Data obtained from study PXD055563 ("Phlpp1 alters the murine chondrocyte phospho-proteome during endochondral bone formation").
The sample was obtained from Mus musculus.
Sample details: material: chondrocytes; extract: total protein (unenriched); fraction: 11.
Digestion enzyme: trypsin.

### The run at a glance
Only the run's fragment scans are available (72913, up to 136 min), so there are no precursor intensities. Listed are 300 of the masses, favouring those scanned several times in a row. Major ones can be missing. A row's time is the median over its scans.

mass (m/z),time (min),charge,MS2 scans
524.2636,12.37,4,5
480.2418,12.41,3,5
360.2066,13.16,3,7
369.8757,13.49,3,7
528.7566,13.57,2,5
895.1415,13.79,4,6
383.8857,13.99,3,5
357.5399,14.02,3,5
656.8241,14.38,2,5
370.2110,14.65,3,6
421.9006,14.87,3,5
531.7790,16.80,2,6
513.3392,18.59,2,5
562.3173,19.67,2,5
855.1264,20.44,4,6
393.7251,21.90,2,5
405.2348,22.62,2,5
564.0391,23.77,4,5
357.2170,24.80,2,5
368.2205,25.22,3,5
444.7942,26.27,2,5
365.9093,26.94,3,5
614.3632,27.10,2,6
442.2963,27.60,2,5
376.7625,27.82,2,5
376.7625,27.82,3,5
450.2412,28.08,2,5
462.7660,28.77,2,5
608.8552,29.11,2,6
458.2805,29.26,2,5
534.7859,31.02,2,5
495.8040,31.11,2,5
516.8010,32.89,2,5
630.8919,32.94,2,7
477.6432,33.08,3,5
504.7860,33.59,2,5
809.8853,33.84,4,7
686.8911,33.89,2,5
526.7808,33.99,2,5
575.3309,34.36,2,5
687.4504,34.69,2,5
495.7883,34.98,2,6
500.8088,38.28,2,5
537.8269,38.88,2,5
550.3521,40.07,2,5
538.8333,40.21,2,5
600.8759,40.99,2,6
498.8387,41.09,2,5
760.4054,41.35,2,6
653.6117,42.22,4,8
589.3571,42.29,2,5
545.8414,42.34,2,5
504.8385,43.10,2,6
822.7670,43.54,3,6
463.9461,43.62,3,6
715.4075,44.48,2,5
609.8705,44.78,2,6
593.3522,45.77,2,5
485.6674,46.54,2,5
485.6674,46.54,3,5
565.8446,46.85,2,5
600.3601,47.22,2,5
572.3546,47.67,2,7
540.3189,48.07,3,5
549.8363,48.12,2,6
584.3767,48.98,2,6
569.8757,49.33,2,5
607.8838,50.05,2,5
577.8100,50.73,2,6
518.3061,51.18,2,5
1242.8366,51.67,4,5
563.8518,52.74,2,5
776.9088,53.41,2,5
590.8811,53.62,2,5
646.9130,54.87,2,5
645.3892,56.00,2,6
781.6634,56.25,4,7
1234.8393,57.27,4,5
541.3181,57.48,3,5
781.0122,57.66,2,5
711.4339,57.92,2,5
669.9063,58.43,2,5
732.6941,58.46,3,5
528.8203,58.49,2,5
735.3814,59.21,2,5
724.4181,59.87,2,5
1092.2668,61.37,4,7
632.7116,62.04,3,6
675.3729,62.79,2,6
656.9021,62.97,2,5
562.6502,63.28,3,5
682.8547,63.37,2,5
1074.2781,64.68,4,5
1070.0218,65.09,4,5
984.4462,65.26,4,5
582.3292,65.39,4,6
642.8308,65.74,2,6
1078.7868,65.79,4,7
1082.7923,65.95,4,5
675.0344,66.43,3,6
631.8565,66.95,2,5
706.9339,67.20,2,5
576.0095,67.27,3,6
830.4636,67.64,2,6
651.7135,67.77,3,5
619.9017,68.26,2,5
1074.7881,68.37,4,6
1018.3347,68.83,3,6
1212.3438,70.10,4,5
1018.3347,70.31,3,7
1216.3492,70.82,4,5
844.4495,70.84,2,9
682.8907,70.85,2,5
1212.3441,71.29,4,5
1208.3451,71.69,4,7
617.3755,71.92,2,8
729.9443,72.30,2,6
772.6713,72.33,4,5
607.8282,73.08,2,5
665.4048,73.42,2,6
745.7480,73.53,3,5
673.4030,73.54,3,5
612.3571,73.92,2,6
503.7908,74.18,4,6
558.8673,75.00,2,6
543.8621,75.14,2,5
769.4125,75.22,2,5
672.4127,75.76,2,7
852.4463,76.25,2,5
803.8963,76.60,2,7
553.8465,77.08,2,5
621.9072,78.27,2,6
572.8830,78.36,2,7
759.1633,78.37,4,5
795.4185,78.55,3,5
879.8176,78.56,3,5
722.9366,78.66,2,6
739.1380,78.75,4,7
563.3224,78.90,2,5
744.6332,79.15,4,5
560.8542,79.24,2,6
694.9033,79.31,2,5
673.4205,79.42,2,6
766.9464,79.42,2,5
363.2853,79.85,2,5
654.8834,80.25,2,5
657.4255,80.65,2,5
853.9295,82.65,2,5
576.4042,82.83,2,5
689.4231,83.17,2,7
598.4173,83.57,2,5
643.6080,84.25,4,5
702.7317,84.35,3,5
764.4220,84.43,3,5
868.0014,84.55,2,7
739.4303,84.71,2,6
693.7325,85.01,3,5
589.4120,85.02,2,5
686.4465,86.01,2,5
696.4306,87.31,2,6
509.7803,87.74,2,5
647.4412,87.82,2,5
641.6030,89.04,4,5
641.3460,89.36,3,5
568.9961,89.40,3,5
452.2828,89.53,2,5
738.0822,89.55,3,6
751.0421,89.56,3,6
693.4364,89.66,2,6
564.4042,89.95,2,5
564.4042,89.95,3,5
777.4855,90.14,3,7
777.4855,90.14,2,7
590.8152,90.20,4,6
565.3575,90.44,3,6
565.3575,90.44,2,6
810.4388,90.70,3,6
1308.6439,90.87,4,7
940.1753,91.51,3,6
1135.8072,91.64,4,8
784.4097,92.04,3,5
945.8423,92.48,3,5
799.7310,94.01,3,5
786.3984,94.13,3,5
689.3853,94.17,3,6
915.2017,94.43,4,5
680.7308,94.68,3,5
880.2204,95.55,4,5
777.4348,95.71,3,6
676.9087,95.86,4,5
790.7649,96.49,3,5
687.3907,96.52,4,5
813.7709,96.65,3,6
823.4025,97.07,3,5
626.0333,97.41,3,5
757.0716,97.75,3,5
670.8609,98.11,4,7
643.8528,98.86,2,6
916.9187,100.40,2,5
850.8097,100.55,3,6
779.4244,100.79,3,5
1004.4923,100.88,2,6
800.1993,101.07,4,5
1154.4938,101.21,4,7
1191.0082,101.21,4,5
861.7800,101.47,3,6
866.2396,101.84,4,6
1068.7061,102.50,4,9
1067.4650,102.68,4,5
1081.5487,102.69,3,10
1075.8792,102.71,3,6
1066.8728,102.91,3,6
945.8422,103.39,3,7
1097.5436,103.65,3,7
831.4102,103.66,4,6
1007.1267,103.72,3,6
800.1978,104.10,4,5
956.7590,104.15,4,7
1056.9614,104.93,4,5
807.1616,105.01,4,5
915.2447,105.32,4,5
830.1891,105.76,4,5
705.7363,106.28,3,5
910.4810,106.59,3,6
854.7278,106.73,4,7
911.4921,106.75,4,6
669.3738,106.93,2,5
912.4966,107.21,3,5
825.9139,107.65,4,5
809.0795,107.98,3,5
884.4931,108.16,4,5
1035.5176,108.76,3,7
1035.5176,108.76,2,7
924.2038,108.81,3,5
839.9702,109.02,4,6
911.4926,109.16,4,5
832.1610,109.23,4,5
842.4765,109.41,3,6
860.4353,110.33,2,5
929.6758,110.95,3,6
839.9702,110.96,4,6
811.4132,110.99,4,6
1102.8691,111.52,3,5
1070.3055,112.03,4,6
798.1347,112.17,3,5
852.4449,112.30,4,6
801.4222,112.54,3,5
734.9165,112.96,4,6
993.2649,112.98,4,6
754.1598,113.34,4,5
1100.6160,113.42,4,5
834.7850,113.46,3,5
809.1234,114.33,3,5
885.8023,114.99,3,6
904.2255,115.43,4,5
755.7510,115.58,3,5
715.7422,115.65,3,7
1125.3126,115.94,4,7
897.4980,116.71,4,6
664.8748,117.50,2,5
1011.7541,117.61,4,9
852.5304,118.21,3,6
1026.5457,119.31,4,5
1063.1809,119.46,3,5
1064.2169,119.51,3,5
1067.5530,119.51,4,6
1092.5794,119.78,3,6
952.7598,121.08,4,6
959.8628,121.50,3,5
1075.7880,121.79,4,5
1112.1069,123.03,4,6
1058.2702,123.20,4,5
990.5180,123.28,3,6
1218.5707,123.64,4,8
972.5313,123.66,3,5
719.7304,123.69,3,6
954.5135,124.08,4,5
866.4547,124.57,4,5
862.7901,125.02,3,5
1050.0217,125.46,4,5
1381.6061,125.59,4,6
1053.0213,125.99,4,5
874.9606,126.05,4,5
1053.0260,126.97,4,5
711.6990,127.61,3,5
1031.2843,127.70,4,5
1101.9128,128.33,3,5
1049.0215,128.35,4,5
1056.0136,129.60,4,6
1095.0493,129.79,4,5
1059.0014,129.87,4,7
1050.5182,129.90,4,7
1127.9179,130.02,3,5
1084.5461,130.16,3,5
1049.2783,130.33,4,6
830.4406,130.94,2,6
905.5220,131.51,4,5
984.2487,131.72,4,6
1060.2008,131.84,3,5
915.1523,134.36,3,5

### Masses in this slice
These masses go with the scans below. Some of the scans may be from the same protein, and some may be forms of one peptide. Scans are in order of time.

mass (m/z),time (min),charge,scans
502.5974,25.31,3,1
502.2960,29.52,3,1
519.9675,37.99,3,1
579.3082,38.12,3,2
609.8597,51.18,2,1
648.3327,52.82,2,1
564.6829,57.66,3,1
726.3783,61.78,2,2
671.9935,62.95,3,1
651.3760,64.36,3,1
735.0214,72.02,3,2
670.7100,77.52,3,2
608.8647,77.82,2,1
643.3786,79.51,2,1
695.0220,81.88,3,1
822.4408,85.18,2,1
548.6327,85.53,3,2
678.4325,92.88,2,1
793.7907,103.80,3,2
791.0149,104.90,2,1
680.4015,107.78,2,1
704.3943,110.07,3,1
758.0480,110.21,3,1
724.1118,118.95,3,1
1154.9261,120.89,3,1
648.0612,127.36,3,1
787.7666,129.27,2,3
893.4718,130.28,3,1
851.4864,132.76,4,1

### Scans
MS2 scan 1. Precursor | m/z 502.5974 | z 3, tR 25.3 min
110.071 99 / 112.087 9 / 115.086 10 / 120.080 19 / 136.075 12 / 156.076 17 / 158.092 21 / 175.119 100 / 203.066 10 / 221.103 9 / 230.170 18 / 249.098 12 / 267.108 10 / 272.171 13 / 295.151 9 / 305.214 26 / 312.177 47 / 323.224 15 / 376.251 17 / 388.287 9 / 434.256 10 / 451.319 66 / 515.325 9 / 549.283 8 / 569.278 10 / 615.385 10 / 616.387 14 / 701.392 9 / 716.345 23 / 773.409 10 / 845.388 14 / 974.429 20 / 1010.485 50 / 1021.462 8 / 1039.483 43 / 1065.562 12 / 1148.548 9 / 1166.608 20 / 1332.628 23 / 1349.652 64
Interpreted peaks: 175.119 -> y1 +R, 312.177 -> y2 +H, 569.278 -> y4 +QE, 716.345 -> y5 +F, 845.388 -> y6 +E, 974.429 -> y7 +E, 376.251 -> b1 +[TMTpro]-A, 1065.562 -> b6, 158.092 -> y1-NH3, 295.151 -> y2-NH3, 515.325 -> b2-NH3, 773.409 -> b4-NH3, 249.098 -> EH-H2O internal, 267.108 -> EH internal, 110.071 -> H immonium, 112.087 -> R-NH3 immonium, 120.080 -> F immonium, 305.214 -> tag ion
Likeliest peptide: [TMTpro]-AREEFQEHR 0.99
Protein: tRNA (adenine(58)-N(1))-methyltransferase catalytic subunit TRMT61A (Trmt61a, Q80XC2)

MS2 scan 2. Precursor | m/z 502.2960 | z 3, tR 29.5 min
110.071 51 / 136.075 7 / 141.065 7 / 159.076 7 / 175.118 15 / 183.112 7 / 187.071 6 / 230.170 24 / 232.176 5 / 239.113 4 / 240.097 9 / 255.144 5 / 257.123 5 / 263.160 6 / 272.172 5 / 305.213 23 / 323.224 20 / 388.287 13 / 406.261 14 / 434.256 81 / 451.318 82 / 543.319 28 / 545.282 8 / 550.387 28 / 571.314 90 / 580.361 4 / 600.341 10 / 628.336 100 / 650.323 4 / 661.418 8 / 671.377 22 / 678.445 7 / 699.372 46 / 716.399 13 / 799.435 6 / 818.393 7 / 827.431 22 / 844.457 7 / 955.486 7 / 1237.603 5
Interpreted peaks: none
Likeliest peptide: unidentified

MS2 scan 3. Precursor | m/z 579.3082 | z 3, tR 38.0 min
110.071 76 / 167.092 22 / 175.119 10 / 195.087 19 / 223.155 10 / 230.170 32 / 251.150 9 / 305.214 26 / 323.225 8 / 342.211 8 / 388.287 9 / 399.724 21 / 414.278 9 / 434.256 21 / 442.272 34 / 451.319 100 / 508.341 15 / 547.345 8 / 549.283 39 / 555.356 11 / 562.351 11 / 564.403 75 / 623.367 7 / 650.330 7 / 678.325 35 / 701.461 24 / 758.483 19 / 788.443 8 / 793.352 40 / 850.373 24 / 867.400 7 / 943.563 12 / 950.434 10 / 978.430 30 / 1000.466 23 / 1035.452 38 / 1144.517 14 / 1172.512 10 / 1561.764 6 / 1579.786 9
Interpreted peaks: 451.319 -> y1 +K[TMTpro], 564.403 -> y2 +L, 701.461 -> y3 +H, 758.483 -> y4 +G, 943.563 -> y6 +GQ, 434.256 -> b1 +[TMTpro]-E, 549.283 -> b2 +D, 678.325 -> b3 +E, 793.352 -> b4 +N[Deamidated], 850.373 -> b5 +G, 978.430 -> b6 +Q, 1035.452 -> b7 +G, 1172.512 -> b8 +H, 650.330 -> a3, 950.434 -> a6, 1144.517 -> a8, 167.092 -> GH-CO internal, 195.087 -> GH internal, 223.155 -> HL-CO internal, 251.150 -> HL internal, 110.071 -> H immonium, 305.214 -> tag ion
Likeliest peptide: [TMTpro]-EDEN[Deamidated]GQGHLK[TMTpro] 0.99
Protein: Phosphorylated adapter RNA export protein (Phax, Q9JJT9)

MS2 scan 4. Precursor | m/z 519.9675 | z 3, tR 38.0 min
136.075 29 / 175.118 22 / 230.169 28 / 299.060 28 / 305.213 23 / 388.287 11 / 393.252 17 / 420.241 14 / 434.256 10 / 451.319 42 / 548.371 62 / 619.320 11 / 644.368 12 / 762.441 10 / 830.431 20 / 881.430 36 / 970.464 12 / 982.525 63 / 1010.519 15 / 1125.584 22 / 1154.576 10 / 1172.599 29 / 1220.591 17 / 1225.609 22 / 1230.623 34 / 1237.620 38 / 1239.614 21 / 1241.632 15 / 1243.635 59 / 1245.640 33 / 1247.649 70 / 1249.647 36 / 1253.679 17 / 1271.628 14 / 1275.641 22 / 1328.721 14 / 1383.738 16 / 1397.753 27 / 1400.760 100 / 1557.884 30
Interpreted peaks: 451.319 -> y1 +K[TMTpro], 548.371 -> y2 +P, 434.256 -> b1 +[TMTpro]-E, 1010.519 -> b6, 644.368 -> b3-NH3, 830.431 -> b5-NH3, 982.525 -> a6, 1557.884 -> precursor, 136.075 -> Y immonium, 305.213 -> tag ion
Likeliest peptide: [TMTpro]-ERAEGYPK[TMTpro] 0.90
Protein: Alpha-N-acetylgalactosaminidase (Naga, Q9QWR8)

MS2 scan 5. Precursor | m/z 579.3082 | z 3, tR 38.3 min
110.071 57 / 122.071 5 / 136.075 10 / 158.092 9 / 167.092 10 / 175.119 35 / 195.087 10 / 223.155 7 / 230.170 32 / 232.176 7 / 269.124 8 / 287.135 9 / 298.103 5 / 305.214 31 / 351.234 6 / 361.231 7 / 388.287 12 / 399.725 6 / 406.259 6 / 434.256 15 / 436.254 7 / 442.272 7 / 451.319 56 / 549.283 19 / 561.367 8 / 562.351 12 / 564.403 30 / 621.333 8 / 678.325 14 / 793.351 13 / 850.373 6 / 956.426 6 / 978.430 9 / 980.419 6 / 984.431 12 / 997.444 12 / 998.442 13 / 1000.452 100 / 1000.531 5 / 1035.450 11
Same precursor as scan 3 and at about the same time. Recurring here: that scan's b2, b3, b4, b5, b6, b7, y1 and y2.
Interpreted peaks: 451.319 -> y1 +K[TMTpro], 564.403 -> y2 +L, 351.234 -> y3 2+ +H, 434.256 -> b1 +[TMTpro]-E, 549.283 -> b2 +D, 678.325 -> b3 +E, 793.351 -> b4 +N[Deamidated], 850.373 -> b5 +G, 978.430 -> b6 +Q, 1035.450 -> b7 +G, 406.259 -> a1, 110.071 -> H immonium, 305.214 -> tag ion
Likeliest peptide: [TMTpro]-EDEN[Deamidated]GQGHLK[TMTpro] 0.99
Protein: Phosphorylated adapter RNA export protein (Phax, Q9JJT9)

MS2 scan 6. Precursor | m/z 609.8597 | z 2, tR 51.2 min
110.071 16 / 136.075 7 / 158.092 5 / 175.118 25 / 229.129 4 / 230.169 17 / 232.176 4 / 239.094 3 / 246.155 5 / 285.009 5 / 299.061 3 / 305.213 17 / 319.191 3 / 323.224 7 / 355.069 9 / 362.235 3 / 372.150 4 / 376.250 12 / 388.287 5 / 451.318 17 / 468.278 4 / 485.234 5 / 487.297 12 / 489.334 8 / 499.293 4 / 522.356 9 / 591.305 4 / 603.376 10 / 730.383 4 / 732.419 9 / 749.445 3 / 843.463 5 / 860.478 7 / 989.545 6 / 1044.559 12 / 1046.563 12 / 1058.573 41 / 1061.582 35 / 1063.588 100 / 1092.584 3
Interpreted peaks: 175.118 -> y1 +R, 246.155 -> y2 +A, 487.297 -> y4 +QI, 730.383 -> y6 +NE, 843.463 -> y7 +L, 376.250 -> b1 +[TMTpro]-A, 489.334 -> b2 +L, 603.376 -> b3 +N, 732.419 -> b4 +E, 860.478 -> b5 +Q, 158.092 -> y1-NH3, 229.129 -> y2-NH3, 372.150 -> NEQ internal, 485.234 -> LNEQ internal, 305.213 -> tag ion
Likeliest peptide: [TMTpro]-ALNEQIAR 0.99
Protein: Kinetochore protein NDC80 homolog (Ndc80, Q9D0F1)

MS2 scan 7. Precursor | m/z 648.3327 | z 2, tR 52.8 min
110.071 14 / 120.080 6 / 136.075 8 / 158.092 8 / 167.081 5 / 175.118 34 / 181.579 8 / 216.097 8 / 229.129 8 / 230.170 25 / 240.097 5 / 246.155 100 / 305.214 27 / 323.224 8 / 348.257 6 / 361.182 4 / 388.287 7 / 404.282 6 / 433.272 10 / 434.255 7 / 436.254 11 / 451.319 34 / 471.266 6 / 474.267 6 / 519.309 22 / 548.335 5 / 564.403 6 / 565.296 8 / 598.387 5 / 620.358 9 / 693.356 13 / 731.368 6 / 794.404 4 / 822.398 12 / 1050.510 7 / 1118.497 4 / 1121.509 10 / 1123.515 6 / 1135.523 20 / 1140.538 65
Interpreted peaks: 175.118 -> y1 +R, 246.155 -> y2 +A, 361.182 -> y3 +D, 474.267 -> y4 +L, 731.368 -> y6 +QE, 436.254 -> b1 +[TMTpro]-M, 565.296 -> b2 +E, 693.356 -> b3 +Q, 822.398 -> b4 +E, 1050.510 -> b6 +LD, 158.092 -> y1-NH3, 229.129 -> y2-NH3, 794.404 -> a4, 305.214 -> tag ion
Likeliest peptide: [TMTpro]-MEQELDAR 0.99
Protein: Golgin subfamily A member 1 (Golga1, Q9CW79)

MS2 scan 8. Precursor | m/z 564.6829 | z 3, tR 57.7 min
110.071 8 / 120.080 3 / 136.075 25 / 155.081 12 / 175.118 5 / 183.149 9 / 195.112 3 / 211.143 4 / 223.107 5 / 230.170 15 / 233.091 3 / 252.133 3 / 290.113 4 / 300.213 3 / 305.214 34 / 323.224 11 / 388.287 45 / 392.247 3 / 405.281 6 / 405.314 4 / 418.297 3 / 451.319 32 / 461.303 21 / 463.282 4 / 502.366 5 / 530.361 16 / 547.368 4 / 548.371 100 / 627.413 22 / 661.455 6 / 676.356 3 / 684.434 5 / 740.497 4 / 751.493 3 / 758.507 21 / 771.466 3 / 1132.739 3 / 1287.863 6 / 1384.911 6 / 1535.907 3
Interpreted peaks: 451.319 -> y1 +K[TMTpro], 548.371 -> y2 +P, 661.455 -> y3 +L, 758.507 -> y4 +P, 1287.863 -> y6 +PK[TMTpro], 1384.911 -> y7 +P, 530.361 -> y2-H2O, 740.497 -> y4-H2O, 233.091 -> b2-H2O, 290.113 -> b3-H2O, 223.107 -> a2, 155.081 -> GP internal, 183.149 -> PL-CO internal, 195.112 -> PP internal, 211.143 -> PL internal, 252.133 -> GPP internal, 627.413 -> PPK[TMTpro] internal, 684.434 -> GPPK[TMTpro] internal, 136.075 -> Y immonium, 305.214 -> tag ion
Likeliest peptide: YSGPPK[TMTpro]PLPK[TMTpro] 0.99
Protein: NPC intracellular cholesterol transporter 1 (Npc1, O35604)

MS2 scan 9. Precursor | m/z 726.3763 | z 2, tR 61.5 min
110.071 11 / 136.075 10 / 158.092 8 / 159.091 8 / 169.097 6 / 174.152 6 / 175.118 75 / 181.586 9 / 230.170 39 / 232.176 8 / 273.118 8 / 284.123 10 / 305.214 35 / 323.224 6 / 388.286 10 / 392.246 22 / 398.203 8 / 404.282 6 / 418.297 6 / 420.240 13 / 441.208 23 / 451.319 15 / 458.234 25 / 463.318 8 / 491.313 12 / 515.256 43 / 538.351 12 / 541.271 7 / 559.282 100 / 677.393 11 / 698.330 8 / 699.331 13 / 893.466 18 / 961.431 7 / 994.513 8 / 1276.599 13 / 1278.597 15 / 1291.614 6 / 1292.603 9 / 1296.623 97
Interpreted peaks: 175.118 -> y1 +R, 458.234 -> y4 +PAD, 559.282 -> y5 +T, 961.431 -> y8 +WTD, 392.246 -> b1 +[TMTpro]-S, 491.313 -> b2 +V, 677.393 -> b3 +W, 893.466 -> b5 +TD, 994.513 -> b6 +T, 158.092 -> y1-NH3, 273.118 -> y2-NH3, 441.208 -> y4-NH3, 541.271 -> y5-H2O, 463.318 -> a2, 169.097 -> PA internal, 284.123 -> PAD internal, 159.091 -> W immonium, 305.214 -> tag ion
Likeliest peptide: [TMTpro]-SVWTDTPADR 0.99
Protein: GPALPP motifs-containing protein 1 (Gpalpp1, Q69ZC8)

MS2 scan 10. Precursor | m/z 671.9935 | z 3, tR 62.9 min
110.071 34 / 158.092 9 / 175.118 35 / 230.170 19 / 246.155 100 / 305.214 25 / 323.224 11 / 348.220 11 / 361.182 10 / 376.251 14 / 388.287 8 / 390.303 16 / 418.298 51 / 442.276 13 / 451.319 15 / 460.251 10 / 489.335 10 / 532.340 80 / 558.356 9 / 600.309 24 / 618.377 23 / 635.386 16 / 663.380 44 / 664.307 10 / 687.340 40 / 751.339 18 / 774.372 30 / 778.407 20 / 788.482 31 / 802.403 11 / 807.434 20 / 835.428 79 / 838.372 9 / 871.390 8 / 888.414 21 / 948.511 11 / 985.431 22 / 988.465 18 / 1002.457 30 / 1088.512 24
Interpreted peaks: 175.118 -> y1 +R, 246.155 -> y2 +A, 361.182 -> y3 +D, 460.251 -> y4 +V, 664.307 -> y6 +GM[Oxidation], 751.339 -> y7 +S, 838.372 -> y8 +S, 418.298 -> b1 +[TMTpro]-I, 532.340 -> b2 +N, 663.380 -> b3 +M, 778.407 -> b4 +N[Deamidated], 835.428 -> b5 +G, 948.511 -> b6 +I, 158.092 -> y1-NH3, 600.309 -> y6-CH4SO, 687.340 -> y7-CH4SO, 774.372 -> y8-CH4SO, 888.414 -> y9-CH4SO, 1002.457 -> y10-CH4SO, 390.303 -> a1, 635.386 -> a3, 807.434 -> a5, 305.214 -> tag ion
Likeliest peptide: [TMTpro]-INMN[Deamidated]GINNSSGM[Oxidation]VDAR 0.99
Protein: Ubiquitin-conjugating enzyme E2 variant 2 (Ube2v2, Q9D2M8)

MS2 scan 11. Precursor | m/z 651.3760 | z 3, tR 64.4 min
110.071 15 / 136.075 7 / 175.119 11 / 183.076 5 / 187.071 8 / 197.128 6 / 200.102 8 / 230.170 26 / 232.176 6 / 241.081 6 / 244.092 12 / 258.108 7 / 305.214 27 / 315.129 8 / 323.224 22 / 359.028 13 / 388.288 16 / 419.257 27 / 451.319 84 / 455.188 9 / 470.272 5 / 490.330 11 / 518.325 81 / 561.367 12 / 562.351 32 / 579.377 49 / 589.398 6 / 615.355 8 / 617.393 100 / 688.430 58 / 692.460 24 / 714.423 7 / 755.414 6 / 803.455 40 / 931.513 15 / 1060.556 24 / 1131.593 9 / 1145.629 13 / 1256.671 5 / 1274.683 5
Interpreted peaks: 451.319 -> y1 +K[TMTpro], 579.377 -> y2 +Q, 692.460 -> y3 +I, 419.257 -> b1 +[TMTpro]-N, 518.325 -> b2 +V, 617.393 -> b3 +V, 688.430 -> b4 +A, 803.455 -> b5 +D, 931.513 -> b6 +Q, 1060.556 -> b7 +E, 1131.593 -> b8 +A, 561.367 -> y2-H2O, 562.351 -> y2-NH3, 490.330 -> a2, 589.398 -> a3, 187.071 -> AD internal, 200.102 -> AQ internal, 244.092 -> DQ internal, 258.108 -> QE internal, 315.129 -> ADQ internal, 305.214 -> tag ion
Likeliest peptide: [TMTpro]-NVVADQEAQIQK[TMTpro] as its M+1 isotope 0.99
Protein: Golgin subfamily A member 1 (Golga1, Q9CW79)

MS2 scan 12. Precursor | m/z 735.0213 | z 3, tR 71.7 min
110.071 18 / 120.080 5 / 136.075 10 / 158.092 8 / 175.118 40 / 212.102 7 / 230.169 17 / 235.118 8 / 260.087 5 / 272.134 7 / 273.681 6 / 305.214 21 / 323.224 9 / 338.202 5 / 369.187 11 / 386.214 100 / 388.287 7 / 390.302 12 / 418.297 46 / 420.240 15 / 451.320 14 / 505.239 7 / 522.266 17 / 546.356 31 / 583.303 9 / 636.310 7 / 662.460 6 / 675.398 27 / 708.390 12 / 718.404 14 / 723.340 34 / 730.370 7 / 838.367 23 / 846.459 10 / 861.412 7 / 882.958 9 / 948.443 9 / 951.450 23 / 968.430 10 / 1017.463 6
Interpreted peaks: 175.118 -> y1 +R, 522.266 -> y4 +PYS, 636.310 -> y5 +N, 723.340 -> y6 +S, 838.367 -> y7 +D, 951.450 -> y8 +L, 418.297 -> b1 +[TMTpro]-I, 546.356 -> b2 +Q, 675.398 -> b3 +E, 158.092 -> y1-NH3, 505.239 -> y4-NH3, 390.302 -> a1, 212.102 -> NP internal, 136.075 -> Y immonium, 305.214 -> tag ion
Likeliest peptide: [TMTpro]-IQEM[Oxidation]SDEVLDSNPYSR 0.99
Protein: Ubiquitin-like modifier-activating enzyme 5 (Uba5, Q8VE47)

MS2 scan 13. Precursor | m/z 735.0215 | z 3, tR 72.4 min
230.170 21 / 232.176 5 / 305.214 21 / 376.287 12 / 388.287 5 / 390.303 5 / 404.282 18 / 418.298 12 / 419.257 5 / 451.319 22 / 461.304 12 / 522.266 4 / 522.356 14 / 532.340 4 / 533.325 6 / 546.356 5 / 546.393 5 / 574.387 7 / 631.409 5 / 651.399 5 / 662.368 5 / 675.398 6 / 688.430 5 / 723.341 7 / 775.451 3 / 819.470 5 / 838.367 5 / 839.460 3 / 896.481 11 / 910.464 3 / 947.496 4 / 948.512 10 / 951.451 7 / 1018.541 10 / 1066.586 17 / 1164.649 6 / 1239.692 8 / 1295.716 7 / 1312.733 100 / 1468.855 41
Same precursor as scan 12. Shared peaks include that scan's b1, b2, b3, y4, y6, y7 and y8.
Interpreted peaks: 522.266 -> y4, 723.341 -> y6 +SN, 838.367 -> y7 +D, 951.451 -> y8 +L, 418.298 -> b1 +[TMTpro]-I, 546.356 -> b2 +Q, 675.398 -> b3 +E, 390.303 -> a1, 305.214 -> tag ion
Likeliest peptide: [TMTpro]-IQEM[Oxidation]SDEVLDSNPYSR 0.90
Protein: Ubiquitin-like modifier-activating enzyme 5 (Uba5, Q8VE47)
Probable second peptide in the scan: [TMTpro]-VGLGGMEAK[TMTpro], 2+, precursor 735.44. Ions: 451.319 -> y1, 461.304 -> b2, 522.356 -> y2, 574.387 -> b3, 631.409 -> b4, 651.399 -> y3, 688.430 -> b5, 819.470 -> b6, 839.460 -> y5, 896.481 -> y6, 948.512 -> b7, 1066.586 -> y8

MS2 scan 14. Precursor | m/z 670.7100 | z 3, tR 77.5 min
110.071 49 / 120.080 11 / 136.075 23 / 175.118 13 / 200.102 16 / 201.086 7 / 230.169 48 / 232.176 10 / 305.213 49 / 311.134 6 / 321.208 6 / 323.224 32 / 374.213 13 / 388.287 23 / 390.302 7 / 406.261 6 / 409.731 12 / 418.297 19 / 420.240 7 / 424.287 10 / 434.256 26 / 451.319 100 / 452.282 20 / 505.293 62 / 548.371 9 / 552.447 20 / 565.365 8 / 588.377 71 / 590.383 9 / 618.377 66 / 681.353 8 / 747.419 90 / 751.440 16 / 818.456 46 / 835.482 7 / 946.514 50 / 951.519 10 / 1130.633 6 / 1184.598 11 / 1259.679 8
Interpreted peaks: 451.319 -> y1 +K[TMTpro], 588.377 -> y2 +H, 751.440 -> y3 +Y, 951.519 -> y5 +AE, 434.256 -> b1 +[TMTpro]-E, 505.293 -> b2 +A, 618.377 -> b3 +I, 747.419 -> b4 +E, 818.456 -> b5 +A, 946.514 -> b6 +Q, 1130.633 -> b8 +LA, 1259.679 -> b9 +E, 406.261 -> a1, 590.383 -> a3, 200.102 -> AQ internal, 201.086 -> EA internal, 110.071 -> H immonium, 136.075 -> Y immonium, 305.213 -> tag ion
Likeliest peptide: [TMTpro]-EAIEAQLAEYHK[TMTpro] 0.99
Protein: Kinetochore protein NDC80 homolog (Ndc80, Q9D0F1)

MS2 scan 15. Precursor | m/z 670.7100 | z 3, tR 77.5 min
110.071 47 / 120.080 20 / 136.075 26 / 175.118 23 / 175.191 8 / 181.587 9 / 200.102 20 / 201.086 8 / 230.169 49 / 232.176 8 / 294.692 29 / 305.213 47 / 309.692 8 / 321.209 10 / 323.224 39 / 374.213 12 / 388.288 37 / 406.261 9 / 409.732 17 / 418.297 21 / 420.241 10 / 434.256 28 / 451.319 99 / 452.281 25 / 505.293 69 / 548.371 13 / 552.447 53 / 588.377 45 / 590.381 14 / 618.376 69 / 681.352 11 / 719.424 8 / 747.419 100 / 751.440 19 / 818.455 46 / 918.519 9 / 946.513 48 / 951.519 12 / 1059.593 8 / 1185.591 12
Same precursor as scan 14 and at about the same time. Recurring here: that scan's b3, b4, b5, b6, y1, y2, y3 and y5.
Interpreted peaks: 451.319 -> y1 +K[TMTpro], 588.377 -> y2 +H, 294.692 -> y2 2+, 751.440 -> y3 +Y, 951.519 -> y5 +AE, 434.256 -> b1 +[TMTpro]-E, 505.293 -> b2 +A, 618.376 -> b3 +I, 747.419 -> b4 +E, 818.455 -> b5 +A, 946.513 -> b6 +Q, 1059.593 -> b7 +L, 406.261 -> a1, 590.381 -> a3, 719.424 -> a4, 918.519 -> a6, 200.102 -> AQ internal, 201.086 -> EA internal, 110.071 -> H immonium, 136.075 -> Y immonium, 305.213 -> tag ion
Likeliest peptide: [TMTpro]-EAIEAQLAEYHK[TMTpro] 0.99
Protein: Kinetochore protein NDC80 homolog (Ndc80, Q9D0F1)

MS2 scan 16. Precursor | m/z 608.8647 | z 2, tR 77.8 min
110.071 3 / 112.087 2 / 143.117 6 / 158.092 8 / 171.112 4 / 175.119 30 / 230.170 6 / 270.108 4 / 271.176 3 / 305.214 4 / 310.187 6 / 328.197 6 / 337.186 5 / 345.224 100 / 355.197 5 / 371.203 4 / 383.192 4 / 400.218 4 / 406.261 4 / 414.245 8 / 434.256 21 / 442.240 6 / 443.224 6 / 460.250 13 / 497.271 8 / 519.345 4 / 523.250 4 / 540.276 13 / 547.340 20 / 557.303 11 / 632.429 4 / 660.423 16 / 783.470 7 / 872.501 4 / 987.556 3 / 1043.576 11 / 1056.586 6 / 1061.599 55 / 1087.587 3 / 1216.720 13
Interpreted peaks: 175.119 -> y1 +R, 345.224 -> y3 +GL, 460.250 -> y4 +N[Deamidated], 557.303 -> y5 +P, 783.470 -> y7 +LL, 434.256 -> b1 +[TMTpro]-E, 547.340 -> b2 +L, 660.423 -> b3 +L, 872.501 -> b5 +PN[Deamidated], 158.092 -> y1-NH3, 271.176 -> y2-NH3, 328.197 -> y3-NH3, 442.240 -> y4-H2O, 443.224 -> y4-NH3, 540.276 -> y5-NH3, 406.261 -> a1, 519.345 -> a2, 632.429 -> a3, 1216.720 -> precursor, 143.117 -> GL-CO internal, 171.112 -> GL internal, 270.108 -> PN[Deamidated]G internal, 383.192 -> LPN[Deamidated]G internal, 112.087 -> R-NH3 immonium, 305.214 -> tag ion
Likeliest peptide: [TMTpro]-ELLPN[Deamidated]GLR 0.99
Protein: Importin-9 (Ipo9, Q91YE6)

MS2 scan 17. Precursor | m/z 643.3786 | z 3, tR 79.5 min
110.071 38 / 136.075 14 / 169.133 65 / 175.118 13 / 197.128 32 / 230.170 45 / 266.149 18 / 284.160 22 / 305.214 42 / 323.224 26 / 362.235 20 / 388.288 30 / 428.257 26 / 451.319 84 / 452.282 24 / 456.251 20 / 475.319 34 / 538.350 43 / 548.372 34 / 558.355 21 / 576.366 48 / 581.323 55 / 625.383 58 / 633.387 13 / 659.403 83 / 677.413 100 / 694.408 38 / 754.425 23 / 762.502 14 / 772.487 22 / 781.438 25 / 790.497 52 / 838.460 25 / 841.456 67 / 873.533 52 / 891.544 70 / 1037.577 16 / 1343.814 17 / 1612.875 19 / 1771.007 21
Interpreted peaks: 451.319 -> y1 +K[TMTpro], 538.350 -> y2 +S, 625.383 -> y3 +S, 754.425 -> y4 +E, 841.456 -> y5 +S, 1037.577 -> y7 +PV, 362.235 -> b1 +[TMTpro]-G, 475.319 -> b2 +L, 576.366 -> b3 +T, 677.413 -> b4 +T, 790.497 -> b5 +L, 891.544 -> b6 +T, 558.355 -> b3-H2O, 659.403 -> b4-H2O, 772.487 -> b5-H2O, 873.533 -> b6-H2O, 548.372 -> a3, 762.502 -> a5, 169.133 -> PV-CO internal, 197.128 -> PV internal, 266.149 -> PVS-H2O internal, 284.160 -> PVS internal, 305.214 -> tag ion
Likeliest peptide: [TMTpro]-GLTTLTPVSESSK[TMTpro] 0.99
Protein: Sodium- and chloride-dependent creatine transporter 1 (Slc6a8, Q8VBW1)

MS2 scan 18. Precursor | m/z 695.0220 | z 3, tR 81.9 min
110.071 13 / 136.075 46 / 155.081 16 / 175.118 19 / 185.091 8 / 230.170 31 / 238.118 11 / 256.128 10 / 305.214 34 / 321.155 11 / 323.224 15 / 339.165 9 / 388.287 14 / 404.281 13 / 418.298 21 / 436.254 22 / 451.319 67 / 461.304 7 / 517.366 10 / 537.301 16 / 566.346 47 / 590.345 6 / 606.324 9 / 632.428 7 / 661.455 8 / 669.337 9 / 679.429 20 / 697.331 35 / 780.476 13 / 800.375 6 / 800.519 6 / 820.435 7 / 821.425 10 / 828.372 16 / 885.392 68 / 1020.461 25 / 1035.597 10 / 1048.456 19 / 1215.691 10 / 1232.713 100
Interpreted peaks: 451.319 -> y1 +K[TMTpro], 566.346 -> y2 +D, 679.429 -> y3 +L, 780.476 -> y4 +T, 1035.597 -> y7 +PGT, 436.254 -> b1 +[TMTpro]-M, 537.301 -> b2 +T, 697.331 -> b3 +C[Carbamidomethyl], 828.372 -> b4 +M, 885.392 -> b5 +G, 1048.456 -> b6 +Y, 669.337 -> a3, 800.375 -> a4, 1020.461 -> a6, 155.081 -> PG internal, 238.118 -> PGT-H2O internal, 256.128 -> PGT internal, 136.075 -> Y immonium, 305.214 -> tag ion
Likeliest peptide: [TMTpro]-MTC[Carbamidomethyl]MGYPGTTLDK[TMTpro] 0.99
Protein: Alpha-N-acetylgalactosaminidase (Naga, Q9QWR8)

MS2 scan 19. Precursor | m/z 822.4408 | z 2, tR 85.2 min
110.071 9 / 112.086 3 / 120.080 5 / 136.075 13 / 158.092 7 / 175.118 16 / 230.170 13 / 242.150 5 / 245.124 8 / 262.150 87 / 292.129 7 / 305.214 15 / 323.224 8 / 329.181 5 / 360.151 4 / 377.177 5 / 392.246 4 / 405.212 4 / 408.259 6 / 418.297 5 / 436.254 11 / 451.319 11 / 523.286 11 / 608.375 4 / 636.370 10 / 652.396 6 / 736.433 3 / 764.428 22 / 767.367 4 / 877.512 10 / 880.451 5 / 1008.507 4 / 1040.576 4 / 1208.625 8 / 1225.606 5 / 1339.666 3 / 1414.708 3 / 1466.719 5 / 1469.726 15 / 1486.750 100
Interpreted peaks: 175.118 -> y1 +R, 262.150 -> y2 +S, 377.177 -> y3 +D, 767.367 -> y6 +YQV, 880.451 -> y7 +L, 1008.507 -> y8 +Q, 1208.625 -> y10 +SL, 436.254 -> b1 +[TMTpro]-M, 523.286 -> b2 +S, 636.370 -> b3 +L, 764.428 -> b4 +Q, 877.512 -> b5 +L, 1040.576 -> b6 +Y, 158.092 -> y1-NH3, 245.124 -> y2-NH3, 360.151 -> y3-NH3, 408.259 -> a1, 608.375 -> a3, 736.433 -> a4, 242.150 -> LQ internal, 292.129 -> YQ internal, 329.181 -> SLQ internal, 405.212 -> QLY internal, 112.086 -> R-NH3 immonium, 136.075 -> Y immonium, 305.214 -> tag ion
Likeliest peptide: [TMTpro]-MSLQLYQVDSR 0.99
Protein: 5'-AMP-activated protein kinase catalytic subunit alpha-1 (Prkaa1, Q5EG47)

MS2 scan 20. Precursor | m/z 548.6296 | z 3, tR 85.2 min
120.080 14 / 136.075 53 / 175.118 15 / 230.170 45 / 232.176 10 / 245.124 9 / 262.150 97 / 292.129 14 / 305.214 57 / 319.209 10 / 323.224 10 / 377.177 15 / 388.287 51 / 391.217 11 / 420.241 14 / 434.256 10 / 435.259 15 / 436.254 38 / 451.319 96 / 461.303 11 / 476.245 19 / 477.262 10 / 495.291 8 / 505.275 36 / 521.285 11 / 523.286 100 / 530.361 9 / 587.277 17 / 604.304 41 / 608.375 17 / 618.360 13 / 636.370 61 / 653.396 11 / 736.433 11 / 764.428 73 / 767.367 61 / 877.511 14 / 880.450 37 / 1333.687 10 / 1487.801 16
Same neutral mass as scan 19, at another charge and at about the same time. Shared peaks include that scan's b3, b4, b5, y1, y2, y3, y6 and y7.
Interpreted peaks: 175.118 -> y1 +R, 262.150 -> y2 +S, 377.177 -> y3 +D, 476.245 -> y4 +V, 604.304 -> y5 +Q, 767.367 -> y6 +Y, 880.450 -> y7 +L, 436.254 -> b1 +[TMTpro]-M, 523.286 -> b2 +S, 636.370 -> b3 +L, 764.428 -> b4 +Q, 877.511 -> b5 +L, 245.124 -> y2-NH3, 587.277 -> y5-NH3, 505.275 -> b2-H2O, 618.360 -> b3-H2O, 495.291 -> a2, 608.375 -> a3, 736.433 -> a4, 292.129 -> YQ internal, 136.075 -> Y immonium, 305.214 -> tag ion
Likeliest peptide: [TMTpro]-MSLQLYQVDSR 0.99
Protein: 5'-AMP-activated protein kinase catalytic subunit alpha-1 (Prkaa1, Q5EG47)

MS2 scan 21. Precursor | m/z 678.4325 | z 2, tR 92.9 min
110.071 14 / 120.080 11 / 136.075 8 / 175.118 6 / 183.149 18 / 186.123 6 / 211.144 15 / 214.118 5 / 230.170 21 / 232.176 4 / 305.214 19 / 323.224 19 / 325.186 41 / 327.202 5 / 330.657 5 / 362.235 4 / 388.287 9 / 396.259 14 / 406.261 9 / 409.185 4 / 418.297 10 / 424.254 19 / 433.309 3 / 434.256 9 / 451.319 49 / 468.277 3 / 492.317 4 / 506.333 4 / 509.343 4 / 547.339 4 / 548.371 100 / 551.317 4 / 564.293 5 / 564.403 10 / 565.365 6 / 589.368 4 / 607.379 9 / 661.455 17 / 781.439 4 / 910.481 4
Interpreted peaks: 451.319 -> y1 +K[TMTpro], 548.371 -> y2 +P, 661.455 -> y3 +L, 433.309 -> y1-H2O, 325.186 -> PLN internal, 327.202 -> LNV internal, 424.254 -> PLNV internal, 305.214 -> tag ion
Likeliest peptide: TGIPLNVLPK[TMTpro] 0.35
Protein: Protein LTV1 homolog (Ltv1, Q6NSQ7), if the peptide is right

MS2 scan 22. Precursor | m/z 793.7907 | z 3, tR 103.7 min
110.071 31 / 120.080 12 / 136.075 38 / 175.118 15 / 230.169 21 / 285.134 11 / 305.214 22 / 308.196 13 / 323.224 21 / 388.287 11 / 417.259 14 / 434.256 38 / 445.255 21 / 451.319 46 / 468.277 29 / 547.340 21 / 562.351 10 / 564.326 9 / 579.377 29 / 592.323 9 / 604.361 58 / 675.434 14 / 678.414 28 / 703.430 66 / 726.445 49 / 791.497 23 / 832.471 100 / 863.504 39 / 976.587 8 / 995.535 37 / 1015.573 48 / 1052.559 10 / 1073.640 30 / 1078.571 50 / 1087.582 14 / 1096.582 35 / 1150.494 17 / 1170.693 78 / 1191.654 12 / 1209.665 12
Interpreted peaks: 451.319 -> y1 +K[TMTpro], 579.377 -> y2 +Q, 726.445 -> y3 +F, 863.504 -> y4 +H, 976.587 -> y5 +L, 1073.640 -> y6 +P, 1170.693 -> y7 +P, 434.256 -> b1 +[TMTpro]-E, 547.340 -> b2 +L, 604.361 -> b3 +G, 703.430 -> b4 +V, 832.471 -> b5 +E, 995.535 -> b6 +Y, 1096.582 -> b7 +T, 1209.665 -> b8 +L, 562.351 -> y2-NH3, 1078.571 -> b7-H2O, 1191.654 -> b8-H2O, 675.434 -> a4, 285.134 -> HF internal, 308.196 -> LPP internal, 445.255 -> PPLH internal, 592.323 -> PPLHF internal, 110.071 -> H immonium, 120.080 -> F immonium, 136.075 -> Y immonium, 305.214 -> tag ion
Likeliest peptide: [TMTpro]-ELGVEYTLPPLHFQK[TMTpro] 0.99
Protein: Small ribosomal subunit protein uS15m (Mrps15, Q9DC71)

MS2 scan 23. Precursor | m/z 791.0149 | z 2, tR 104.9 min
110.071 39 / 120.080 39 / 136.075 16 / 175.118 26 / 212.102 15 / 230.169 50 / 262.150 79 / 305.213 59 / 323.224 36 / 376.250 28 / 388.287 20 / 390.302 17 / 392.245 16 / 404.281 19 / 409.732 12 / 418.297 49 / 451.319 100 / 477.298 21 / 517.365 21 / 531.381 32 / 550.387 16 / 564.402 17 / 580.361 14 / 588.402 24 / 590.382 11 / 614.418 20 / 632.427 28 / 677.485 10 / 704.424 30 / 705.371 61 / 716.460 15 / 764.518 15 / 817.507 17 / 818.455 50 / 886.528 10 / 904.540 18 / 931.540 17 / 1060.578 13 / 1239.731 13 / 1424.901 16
Interpreted peaks: 451.319 -> y1 +K[TMTpro], 564.402 -> y2 +L, 677.485 -> y3 +L, 764.518 -> y4 +S, 376.250 -> b1 +[TMTpro]-A, 477.298 -> b2 +T, 590.382 -> b3 +L, 704.424 -> b4 +N, 817.507 -> b5 +L, 904.540 -> b6 +S, 886.528 -> b6-H2O, 305.213 -> tag ion
Likeliest peptide: [TMTpro]-ATLNLSLLK[TMTpro] 0.99
Protein: Thiosulfate sulfurtransferase (Tst, P52196)
Probable second peptide in the scan: [TMTpro]-SPSELLEIC[Carbamidomethyl]ELSQEK[TMTpro], 3+, precursor 790.76. Ions: 580.361 -> y2, 705.371 -> b4, 818.455 -> b5, 931.540 -> b6, 1060.578 -> b7

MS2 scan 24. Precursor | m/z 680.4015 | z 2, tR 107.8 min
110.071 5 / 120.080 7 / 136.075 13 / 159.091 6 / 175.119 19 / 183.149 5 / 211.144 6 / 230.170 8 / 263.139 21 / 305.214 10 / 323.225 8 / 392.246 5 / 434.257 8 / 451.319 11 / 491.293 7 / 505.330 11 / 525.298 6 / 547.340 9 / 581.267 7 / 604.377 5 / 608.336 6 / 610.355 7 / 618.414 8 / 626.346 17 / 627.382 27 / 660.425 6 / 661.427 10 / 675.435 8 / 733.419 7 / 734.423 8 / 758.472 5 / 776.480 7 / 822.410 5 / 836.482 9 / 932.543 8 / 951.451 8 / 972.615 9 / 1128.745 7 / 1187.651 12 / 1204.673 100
Interpreted peaks: 175.119 -> y1 +R, 627.382 -> y5, 491.293 -> b1 +[TMTpro]-W, 604.377 -> b2 +L, 733.419 -> b3 +E, 610.355 -> y5-NH3, 159.091 -> W immonium, 305.214 -> tag ion
Likeliest peptide: [TMTpro]-WLEPLLER 0.99
Protein: Polypeptide N-acetylgalactosaminyltransferase 2 (Galnt2, Q6PB93) (or a close relative)

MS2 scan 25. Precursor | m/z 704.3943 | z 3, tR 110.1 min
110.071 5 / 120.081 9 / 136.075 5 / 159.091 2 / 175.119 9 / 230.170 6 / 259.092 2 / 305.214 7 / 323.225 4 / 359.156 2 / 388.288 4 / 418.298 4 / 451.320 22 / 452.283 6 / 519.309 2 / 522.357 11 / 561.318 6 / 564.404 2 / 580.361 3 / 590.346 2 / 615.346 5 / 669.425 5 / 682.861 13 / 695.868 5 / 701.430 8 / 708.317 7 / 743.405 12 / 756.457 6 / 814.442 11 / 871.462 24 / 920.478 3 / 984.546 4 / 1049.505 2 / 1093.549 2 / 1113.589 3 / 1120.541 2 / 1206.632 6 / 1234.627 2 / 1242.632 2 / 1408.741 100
Interpreted peaks: 451.320 -> y1 +K[TMTpro], 522.357 -> y2 +A, 669.425 -> y3 +F, 756.457 -> y4 +S, 452.283 -> b1 +[TMTpro]-F, 615.346 -> b2 +Y, 743.405 -> b3 +Q, 814.442 -> b4 +A, 871.462 -> b5 +G, 984.546 -> b6 +L, 1113.589 -> b7 +E, 1242.632 -> b8 +E, 120.081 -> F immonium, 136.075 -> Y immonium, 305.214 -> tag ion
Likeliest peptide: [TMTpro]-FYQAGLEELSFAK[TMTpro] 0.99
Protein: Serpin B8 (Serpinb8, O08800)

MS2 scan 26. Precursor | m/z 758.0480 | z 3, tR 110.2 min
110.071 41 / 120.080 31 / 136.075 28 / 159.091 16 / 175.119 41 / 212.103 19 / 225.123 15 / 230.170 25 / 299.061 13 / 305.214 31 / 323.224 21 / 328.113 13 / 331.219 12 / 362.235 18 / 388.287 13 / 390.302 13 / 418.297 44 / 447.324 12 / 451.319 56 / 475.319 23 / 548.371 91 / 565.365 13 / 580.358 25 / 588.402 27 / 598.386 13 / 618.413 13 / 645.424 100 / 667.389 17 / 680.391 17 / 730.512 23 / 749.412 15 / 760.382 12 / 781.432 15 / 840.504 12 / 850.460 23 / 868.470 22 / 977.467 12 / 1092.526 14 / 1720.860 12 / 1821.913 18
Interpreted peaks: 175.119 -> y1 +R, 331.219 -> y2 +R, 840.504 -> y7, 1720.860 -> y15, 1821.913 -> y16 +T, 225.123 -> b2-H2O, 110.071 -> H immonium, 136.075 -> Y immonium
Likeliest peptide: [Acetyl]-SLAHTAAEYMLSDALLPDRR 0.55
Protein: Pannexin-3 (Panx3, Q8CEG0), if the peptide is right

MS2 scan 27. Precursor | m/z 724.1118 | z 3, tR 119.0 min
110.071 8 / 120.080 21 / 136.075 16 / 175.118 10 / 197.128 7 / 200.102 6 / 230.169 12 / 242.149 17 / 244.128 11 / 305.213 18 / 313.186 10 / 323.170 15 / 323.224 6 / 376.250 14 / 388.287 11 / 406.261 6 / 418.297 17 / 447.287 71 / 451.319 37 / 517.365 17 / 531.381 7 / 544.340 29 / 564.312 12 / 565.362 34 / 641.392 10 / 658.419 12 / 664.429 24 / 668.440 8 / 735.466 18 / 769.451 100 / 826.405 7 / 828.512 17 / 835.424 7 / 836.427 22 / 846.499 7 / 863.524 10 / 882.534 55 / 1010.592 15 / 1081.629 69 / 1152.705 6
Interpreted peaks: 451.319 -> y1 +K[TMTpro], 565.362 -> y2 +N, 664.429 -> y3 +V, 735.466 -> y4 +A, 863.524 -> y5 +Q, 376.250 -> b1 +[TMTpro]-A, 447.287 -> b2 +A, 544.340 -> b3 +P, 641.392 -> b4 +P, 769.451 -> b5 +Q, 882.534 -> b6 +L, 1010.592 -> b7 +Q, 1081.629 -> b8 +A, 846.499 -> y5-NH3, 200.102 -> QA internal, 242.149 -> QL internal, 313.186 -> LQA internal, 323.170 -> PPQ internal, 564.312 -> PPQLQ internal, 305.213 -> tag ion
Likeliest peptide: [TMTpro]-AAPPQLQALLQAVNK[TMTpro] 0.99
Protein: Peroxisomal membrane protein 4 (Pxmp4, Q9JJW0)

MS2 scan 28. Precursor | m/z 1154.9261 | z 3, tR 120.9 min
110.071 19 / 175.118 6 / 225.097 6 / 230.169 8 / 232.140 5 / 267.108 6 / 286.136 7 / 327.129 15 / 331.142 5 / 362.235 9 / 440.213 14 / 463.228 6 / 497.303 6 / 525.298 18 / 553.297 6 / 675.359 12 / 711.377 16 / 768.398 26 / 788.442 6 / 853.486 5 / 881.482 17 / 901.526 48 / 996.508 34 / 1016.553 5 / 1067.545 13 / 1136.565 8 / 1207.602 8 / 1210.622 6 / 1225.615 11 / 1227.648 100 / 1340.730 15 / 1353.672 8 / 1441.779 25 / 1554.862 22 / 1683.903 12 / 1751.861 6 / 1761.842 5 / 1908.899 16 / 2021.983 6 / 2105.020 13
Interpreted peaks: 175.118 -> y1 +R, 232.140 -> y2 +G, 675.359 -> y6, 788.442 -> y7 +I, 901.526 -> y8 +L, 1016.553 -> y9 +D, 1227.648 -> y11 +PN, 1340.730 -> y12 +I, 1441.779 -> y13 +T, 1554.862 -> y14 +L, 1683.903 -> y15 +E, 362.235 -> b1 +[TMTpro]-G, 525.298 -> b2 +Y, 711.377 -> b3 +W, 768.398 -> b4 +G, 881.482 -> b5 +L, 996.508 -> b6 +D, 1067.545 -> b7 +A, 1225.615 -> b9 +SA, 1353.672 -> b10 +Q, 1908.899 -> b15, 2021.983 -> b16 +L, 1210.622 -> y11-NH3, 1136.565 -> b8-H2O, 1207.602 -> b9-H2O, 1761.842 -> b14-H2O, 2105.020 -> b17-H2O, 497.303 -> a2, 853.486 -> a5, 225.097 -> SH internal, 267.108 -> HE internal, 327.129 -> PND internal, 331.142 -> IGC[Carbamidomethyl] internal, 440.213 -> IPND internal, 553.297 -> PNDLI internal, 110.071 -> H immonium
Likeliest peptide: [TMTpro]-GYWGLDASAQTTSHELTIPNDLIGC[Carbamidomethyl]IIGR 0.99
Protein: a variant or close relative of Poly(rC)-binding protein 2 (Pcbp2, Q61990)

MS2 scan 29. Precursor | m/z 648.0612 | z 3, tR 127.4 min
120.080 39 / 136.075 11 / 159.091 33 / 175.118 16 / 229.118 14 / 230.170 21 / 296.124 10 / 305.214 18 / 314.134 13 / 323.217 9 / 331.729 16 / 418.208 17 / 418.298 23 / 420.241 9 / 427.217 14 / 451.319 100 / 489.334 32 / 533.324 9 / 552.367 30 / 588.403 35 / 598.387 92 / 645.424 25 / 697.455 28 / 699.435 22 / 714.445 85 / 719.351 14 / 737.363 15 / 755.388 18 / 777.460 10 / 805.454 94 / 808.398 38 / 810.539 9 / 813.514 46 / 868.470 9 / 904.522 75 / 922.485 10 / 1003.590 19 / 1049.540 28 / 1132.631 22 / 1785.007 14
Interpreted peaks: 451.319 -> y1 +K[TMTpro], 598.387 -> y2 +F, 697.455 -> y3 +V, 810.539 -> y4 +L, 418.298 -> b1 +[TMTpro]-L, 489.334 -> b2 +A, 588.403 -> b3 +V, 645.424 -> b4 +G, 805.454 -> b5 +C[Carbamidomethyl], 904.522 -> b6 +V, 1003.590 -> b7 +V, 1132.631 -> b8 +E, 777.460 -> a5, 229.118 -> VE internal, 120.080 -> F immonium, 305.214 -> tag ion
Likeliest peptide: [TMTpro]-LAVGC[Carbamidomethyl]VVELVFK[TMTpro] 0.99
Protein: Histone deacetylase 4 (Hdac4, Q6NZM9)

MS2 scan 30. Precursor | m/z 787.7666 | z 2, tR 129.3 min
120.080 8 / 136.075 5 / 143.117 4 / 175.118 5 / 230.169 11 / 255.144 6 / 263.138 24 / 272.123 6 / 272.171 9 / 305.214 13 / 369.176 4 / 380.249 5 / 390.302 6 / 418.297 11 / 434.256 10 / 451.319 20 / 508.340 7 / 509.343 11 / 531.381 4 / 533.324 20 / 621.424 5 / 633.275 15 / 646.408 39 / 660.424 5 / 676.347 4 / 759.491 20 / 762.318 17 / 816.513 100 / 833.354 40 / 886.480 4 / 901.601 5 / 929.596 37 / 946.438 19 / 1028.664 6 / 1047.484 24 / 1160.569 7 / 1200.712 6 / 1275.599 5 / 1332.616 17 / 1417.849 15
Interpreted peaks: none
Likeliest peptide: unknown

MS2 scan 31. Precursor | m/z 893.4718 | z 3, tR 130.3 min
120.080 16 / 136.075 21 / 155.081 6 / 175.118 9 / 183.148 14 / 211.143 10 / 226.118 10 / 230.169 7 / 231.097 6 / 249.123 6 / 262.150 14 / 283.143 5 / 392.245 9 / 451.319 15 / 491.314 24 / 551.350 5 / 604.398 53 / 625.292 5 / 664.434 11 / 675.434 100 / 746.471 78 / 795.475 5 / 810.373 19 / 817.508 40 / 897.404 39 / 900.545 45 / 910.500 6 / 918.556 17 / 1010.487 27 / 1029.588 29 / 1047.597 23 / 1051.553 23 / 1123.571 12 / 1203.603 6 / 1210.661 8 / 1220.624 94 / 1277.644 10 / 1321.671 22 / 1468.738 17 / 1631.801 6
Interpreted peaks: 175.118 -> y1 +R, 262.150 -> y2 +S, 625.292 -> y5 +FSE, 810.373 -> y7 +GQ, 897.404 -> y8 +S, 1010.487 -> y9 +L, 1123.571 -> y10 +L, 1220.624 -> y11 +P, 1321.671 -> y12 +T, 1468.738 -> y13 +F, 1631.801 -> y14 +Y, 392.245 -> b1 +[TMTpro]-S, 491.314 -> b2 +V, 604.398 -> b3 +L, 675.434 -> b4 +A, 746.471 -> b5 +A, 817.508 -> b6 +A, 918.556 -> b7 +T, 1047.597 -> b8 +E, 1210.661 -> b9 +Y, 1203.603 -> y11-NH3, 900.545 -> b7-H2O, 1029.588 -> b8-H2O, 183.148 -> PL-CO internal, 211.143 -> PL internal, 231.097 -> TE internal, 249.123 -> FT internal, 120.080 -> F immonium, 136.075 -> Y immonium
Likeliest peptide: [TMTpro]-SVLAAATEYFTPLLSGQFSESR 0.99
Protein: Kelch-like protein 11 (Klhl11, Q8CE33)
Probable second peptide in the scan: [TMTpro]-VFIMDSC[Carbamidomethyl]DELIPEYLNFIR, 3+, precursor 893.46. Ions: 551.350 -> b2, 664.434 -> b3, 795.475 -> b4, 910.500 -> b5, 1051.553 -> y8

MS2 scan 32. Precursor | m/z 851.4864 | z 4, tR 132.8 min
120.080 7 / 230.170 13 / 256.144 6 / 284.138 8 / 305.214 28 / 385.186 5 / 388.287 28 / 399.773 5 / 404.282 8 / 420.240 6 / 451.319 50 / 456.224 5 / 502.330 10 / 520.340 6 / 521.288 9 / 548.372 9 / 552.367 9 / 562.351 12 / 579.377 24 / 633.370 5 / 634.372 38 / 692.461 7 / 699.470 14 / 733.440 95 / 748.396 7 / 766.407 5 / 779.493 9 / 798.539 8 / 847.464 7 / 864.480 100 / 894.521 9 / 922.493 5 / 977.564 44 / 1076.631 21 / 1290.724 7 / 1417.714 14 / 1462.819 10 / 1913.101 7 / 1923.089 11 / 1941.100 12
Interpreted peaks: 451.319 -> y1 +K[TMTpro], 579.377 -> y2 +Q, 692.461 -> y3 +L, 779.493 -> y4 +S, 894.521 -> y5 +D, 1462.819 -> y10, 420.240 -> b1 +[TMTpro]-D, 521.288 -> b2 +T, 634.372 -> b3 +L, 733.440 -> b4 +V, 864.480 -> b5 +M, 977.564 -> b6 +L, 1076.631 -> b7 +V, 1290.724 -> b9 +VD, 1941.100 -> b12 +MSK[TMTpro], 562.351 -> y2-NH3, 1923.089 -> b12-H2O, 1913.101 -> a12, 256.144 -> PW-CO internal, 284.138 -> PW internal, 385.186 -> PWT internal, 456.224 -> PWTA internal, 502.330 -> SK[TMTpro]-H2O internal, 520.340 -> SK[TMTpro] internal, 766.407 -> DMSK[TMTpro] internal, 305.214 -> tag ion
Likeliest peptide: [TMTpro]-DTLVMLVVDMSK[TMTpro]PWTALDSLQK[TMTpro] 0.99
Protein: Cytoplasmic dynein 1 light intermediate chain 1 (Dync1li1, Q8R1Q8)

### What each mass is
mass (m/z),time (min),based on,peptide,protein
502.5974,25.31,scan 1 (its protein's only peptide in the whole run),[TMTpro]-AREEFQEHR,Trmt61a (rests on one peptide)
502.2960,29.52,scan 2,unknown,-
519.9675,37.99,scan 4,[TMTpro]-ERAEGYPK[TMTpro],Naga
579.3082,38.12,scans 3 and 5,[TMTpro]-EDEN[Deamidated]GQGHLK[TMTpro],Phax
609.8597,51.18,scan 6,[TMTpro]-ALNEQIAR,Ndc80
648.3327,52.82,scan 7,[TMTpro]-MEQELDAR,Golga1
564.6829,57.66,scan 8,YSGPPK[TMTpro]PLPK[TMTpro],Npc1
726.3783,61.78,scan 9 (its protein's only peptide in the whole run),[TMTpro]-SVWTDTPADR,Gpalpp1 (rests on one peptide)
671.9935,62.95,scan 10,[TMTpro]-INMN[Deamidated]GINNSSGM[Oxidation]VDAR,Ube2v2
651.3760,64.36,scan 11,[TMTpro]-NVVADQEAQIQK[TMTpro] as its M+1 isotope,Golga1
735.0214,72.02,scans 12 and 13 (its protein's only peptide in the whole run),[TMTpro]-IQEM[Oxidation]SDEVLDSNPYSR,Uba5 (rests on one peptide)
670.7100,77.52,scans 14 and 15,[TMTpro]-EAIEAQLAEYHK[TMTpro],Ndc80
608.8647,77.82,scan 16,[TMTpro]-ELLPN[Deamidated]GLR,Ipo9
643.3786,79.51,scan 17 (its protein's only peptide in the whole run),[TMTpro]-GLTTLTPVSESSK[TMTpro],Slc6a8 (rests on one peptide)
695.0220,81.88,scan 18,[TMTpro]-MTC[Carbamidomethyl]MGYPGTTLDK[TMTpro],Naga
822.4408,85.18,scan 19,[TMTpro]-MSLQLYQVDSR,Prkaa1
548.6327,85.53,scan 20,[TMTpro]-MSLQLYQVDSR,Prkaa1
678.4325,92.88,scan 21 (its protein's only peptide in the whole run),TGIPLNVLPK[TMTpro] (only a guess),"Ltv1, if the peptide is right (rests on one peptide)"
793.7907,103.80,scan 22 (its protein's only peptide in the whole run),[TMTpro]-ELGVEYTLPPLHFQK[TMTpro],Mrps15 (rests on one peptide)
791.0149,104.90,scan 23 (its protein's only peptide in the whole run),[TMTpro]-ATLNLSLLK[TMTpro],Tst (rests on one peptide)
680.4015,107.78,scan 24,[TMTpro]-WLEPLLER,Galnt2 (or a close relative)
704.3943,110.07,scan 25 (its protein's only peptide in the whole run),[TMTpro]-FYQAGLEELSFAK[TMTpro],Serpinb8 (rests on one peptide)
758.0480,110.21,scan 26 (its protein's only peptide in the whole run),[Acetyl]-SLAHTAAEYMLSDALLPDRR (uncertain),"Panx3, if the peptide is right (rests on one peptide)"
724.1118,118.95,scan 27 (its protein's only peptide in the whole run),[TMTpro]-AAPPQLQALLQAVNK[TMTpro],Pxmp4 (rests on one peptide)
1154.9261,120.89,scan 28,[TMTpro]-GYWGLDASAQTTSHELTIPNDLIGC[Carbamidomethyl]IIGR,a variant or close relative of Pcbp2
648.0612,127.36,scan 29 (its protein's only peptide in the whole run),[TMTpro]-LAVGC[Carbamidomethyl]VVELVFK[TMTpro],Hdac4 (rests on one peptide)
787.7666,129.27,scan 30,unknown,-
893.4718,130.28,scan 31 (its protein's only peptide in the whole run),[TMTpro]-SVLAAATEYFTPLLSGQFSESR,Klhl11 (rests on one peptide)
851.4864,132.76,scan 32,[TMTpro]-DTLVMLVVDMSK[TMTpro]PWTALDSLQK[TMTpro],Dync1li1

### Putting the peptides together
- Scans 4 and 18: 2 peptides of Alpha-N-acetylgalactosaminidase (Naga, Q9QWR8). These scans cover residues 125-137 and 164-171 of its 415 residues.
- Scans 6, 14 and 15: 2 peptides of Kinetochore protein NDC80 homolog (Ndc80, Q9D0F1). These scans cover residues 274-281 and 406-417 of its 642 residues.
- Scans 7 and 11: 2 peptides of Golgin subfamily A member 1 (Golga1, Q9CW79). These scans cover residues 198-205 and 375-386 of its 758 residues.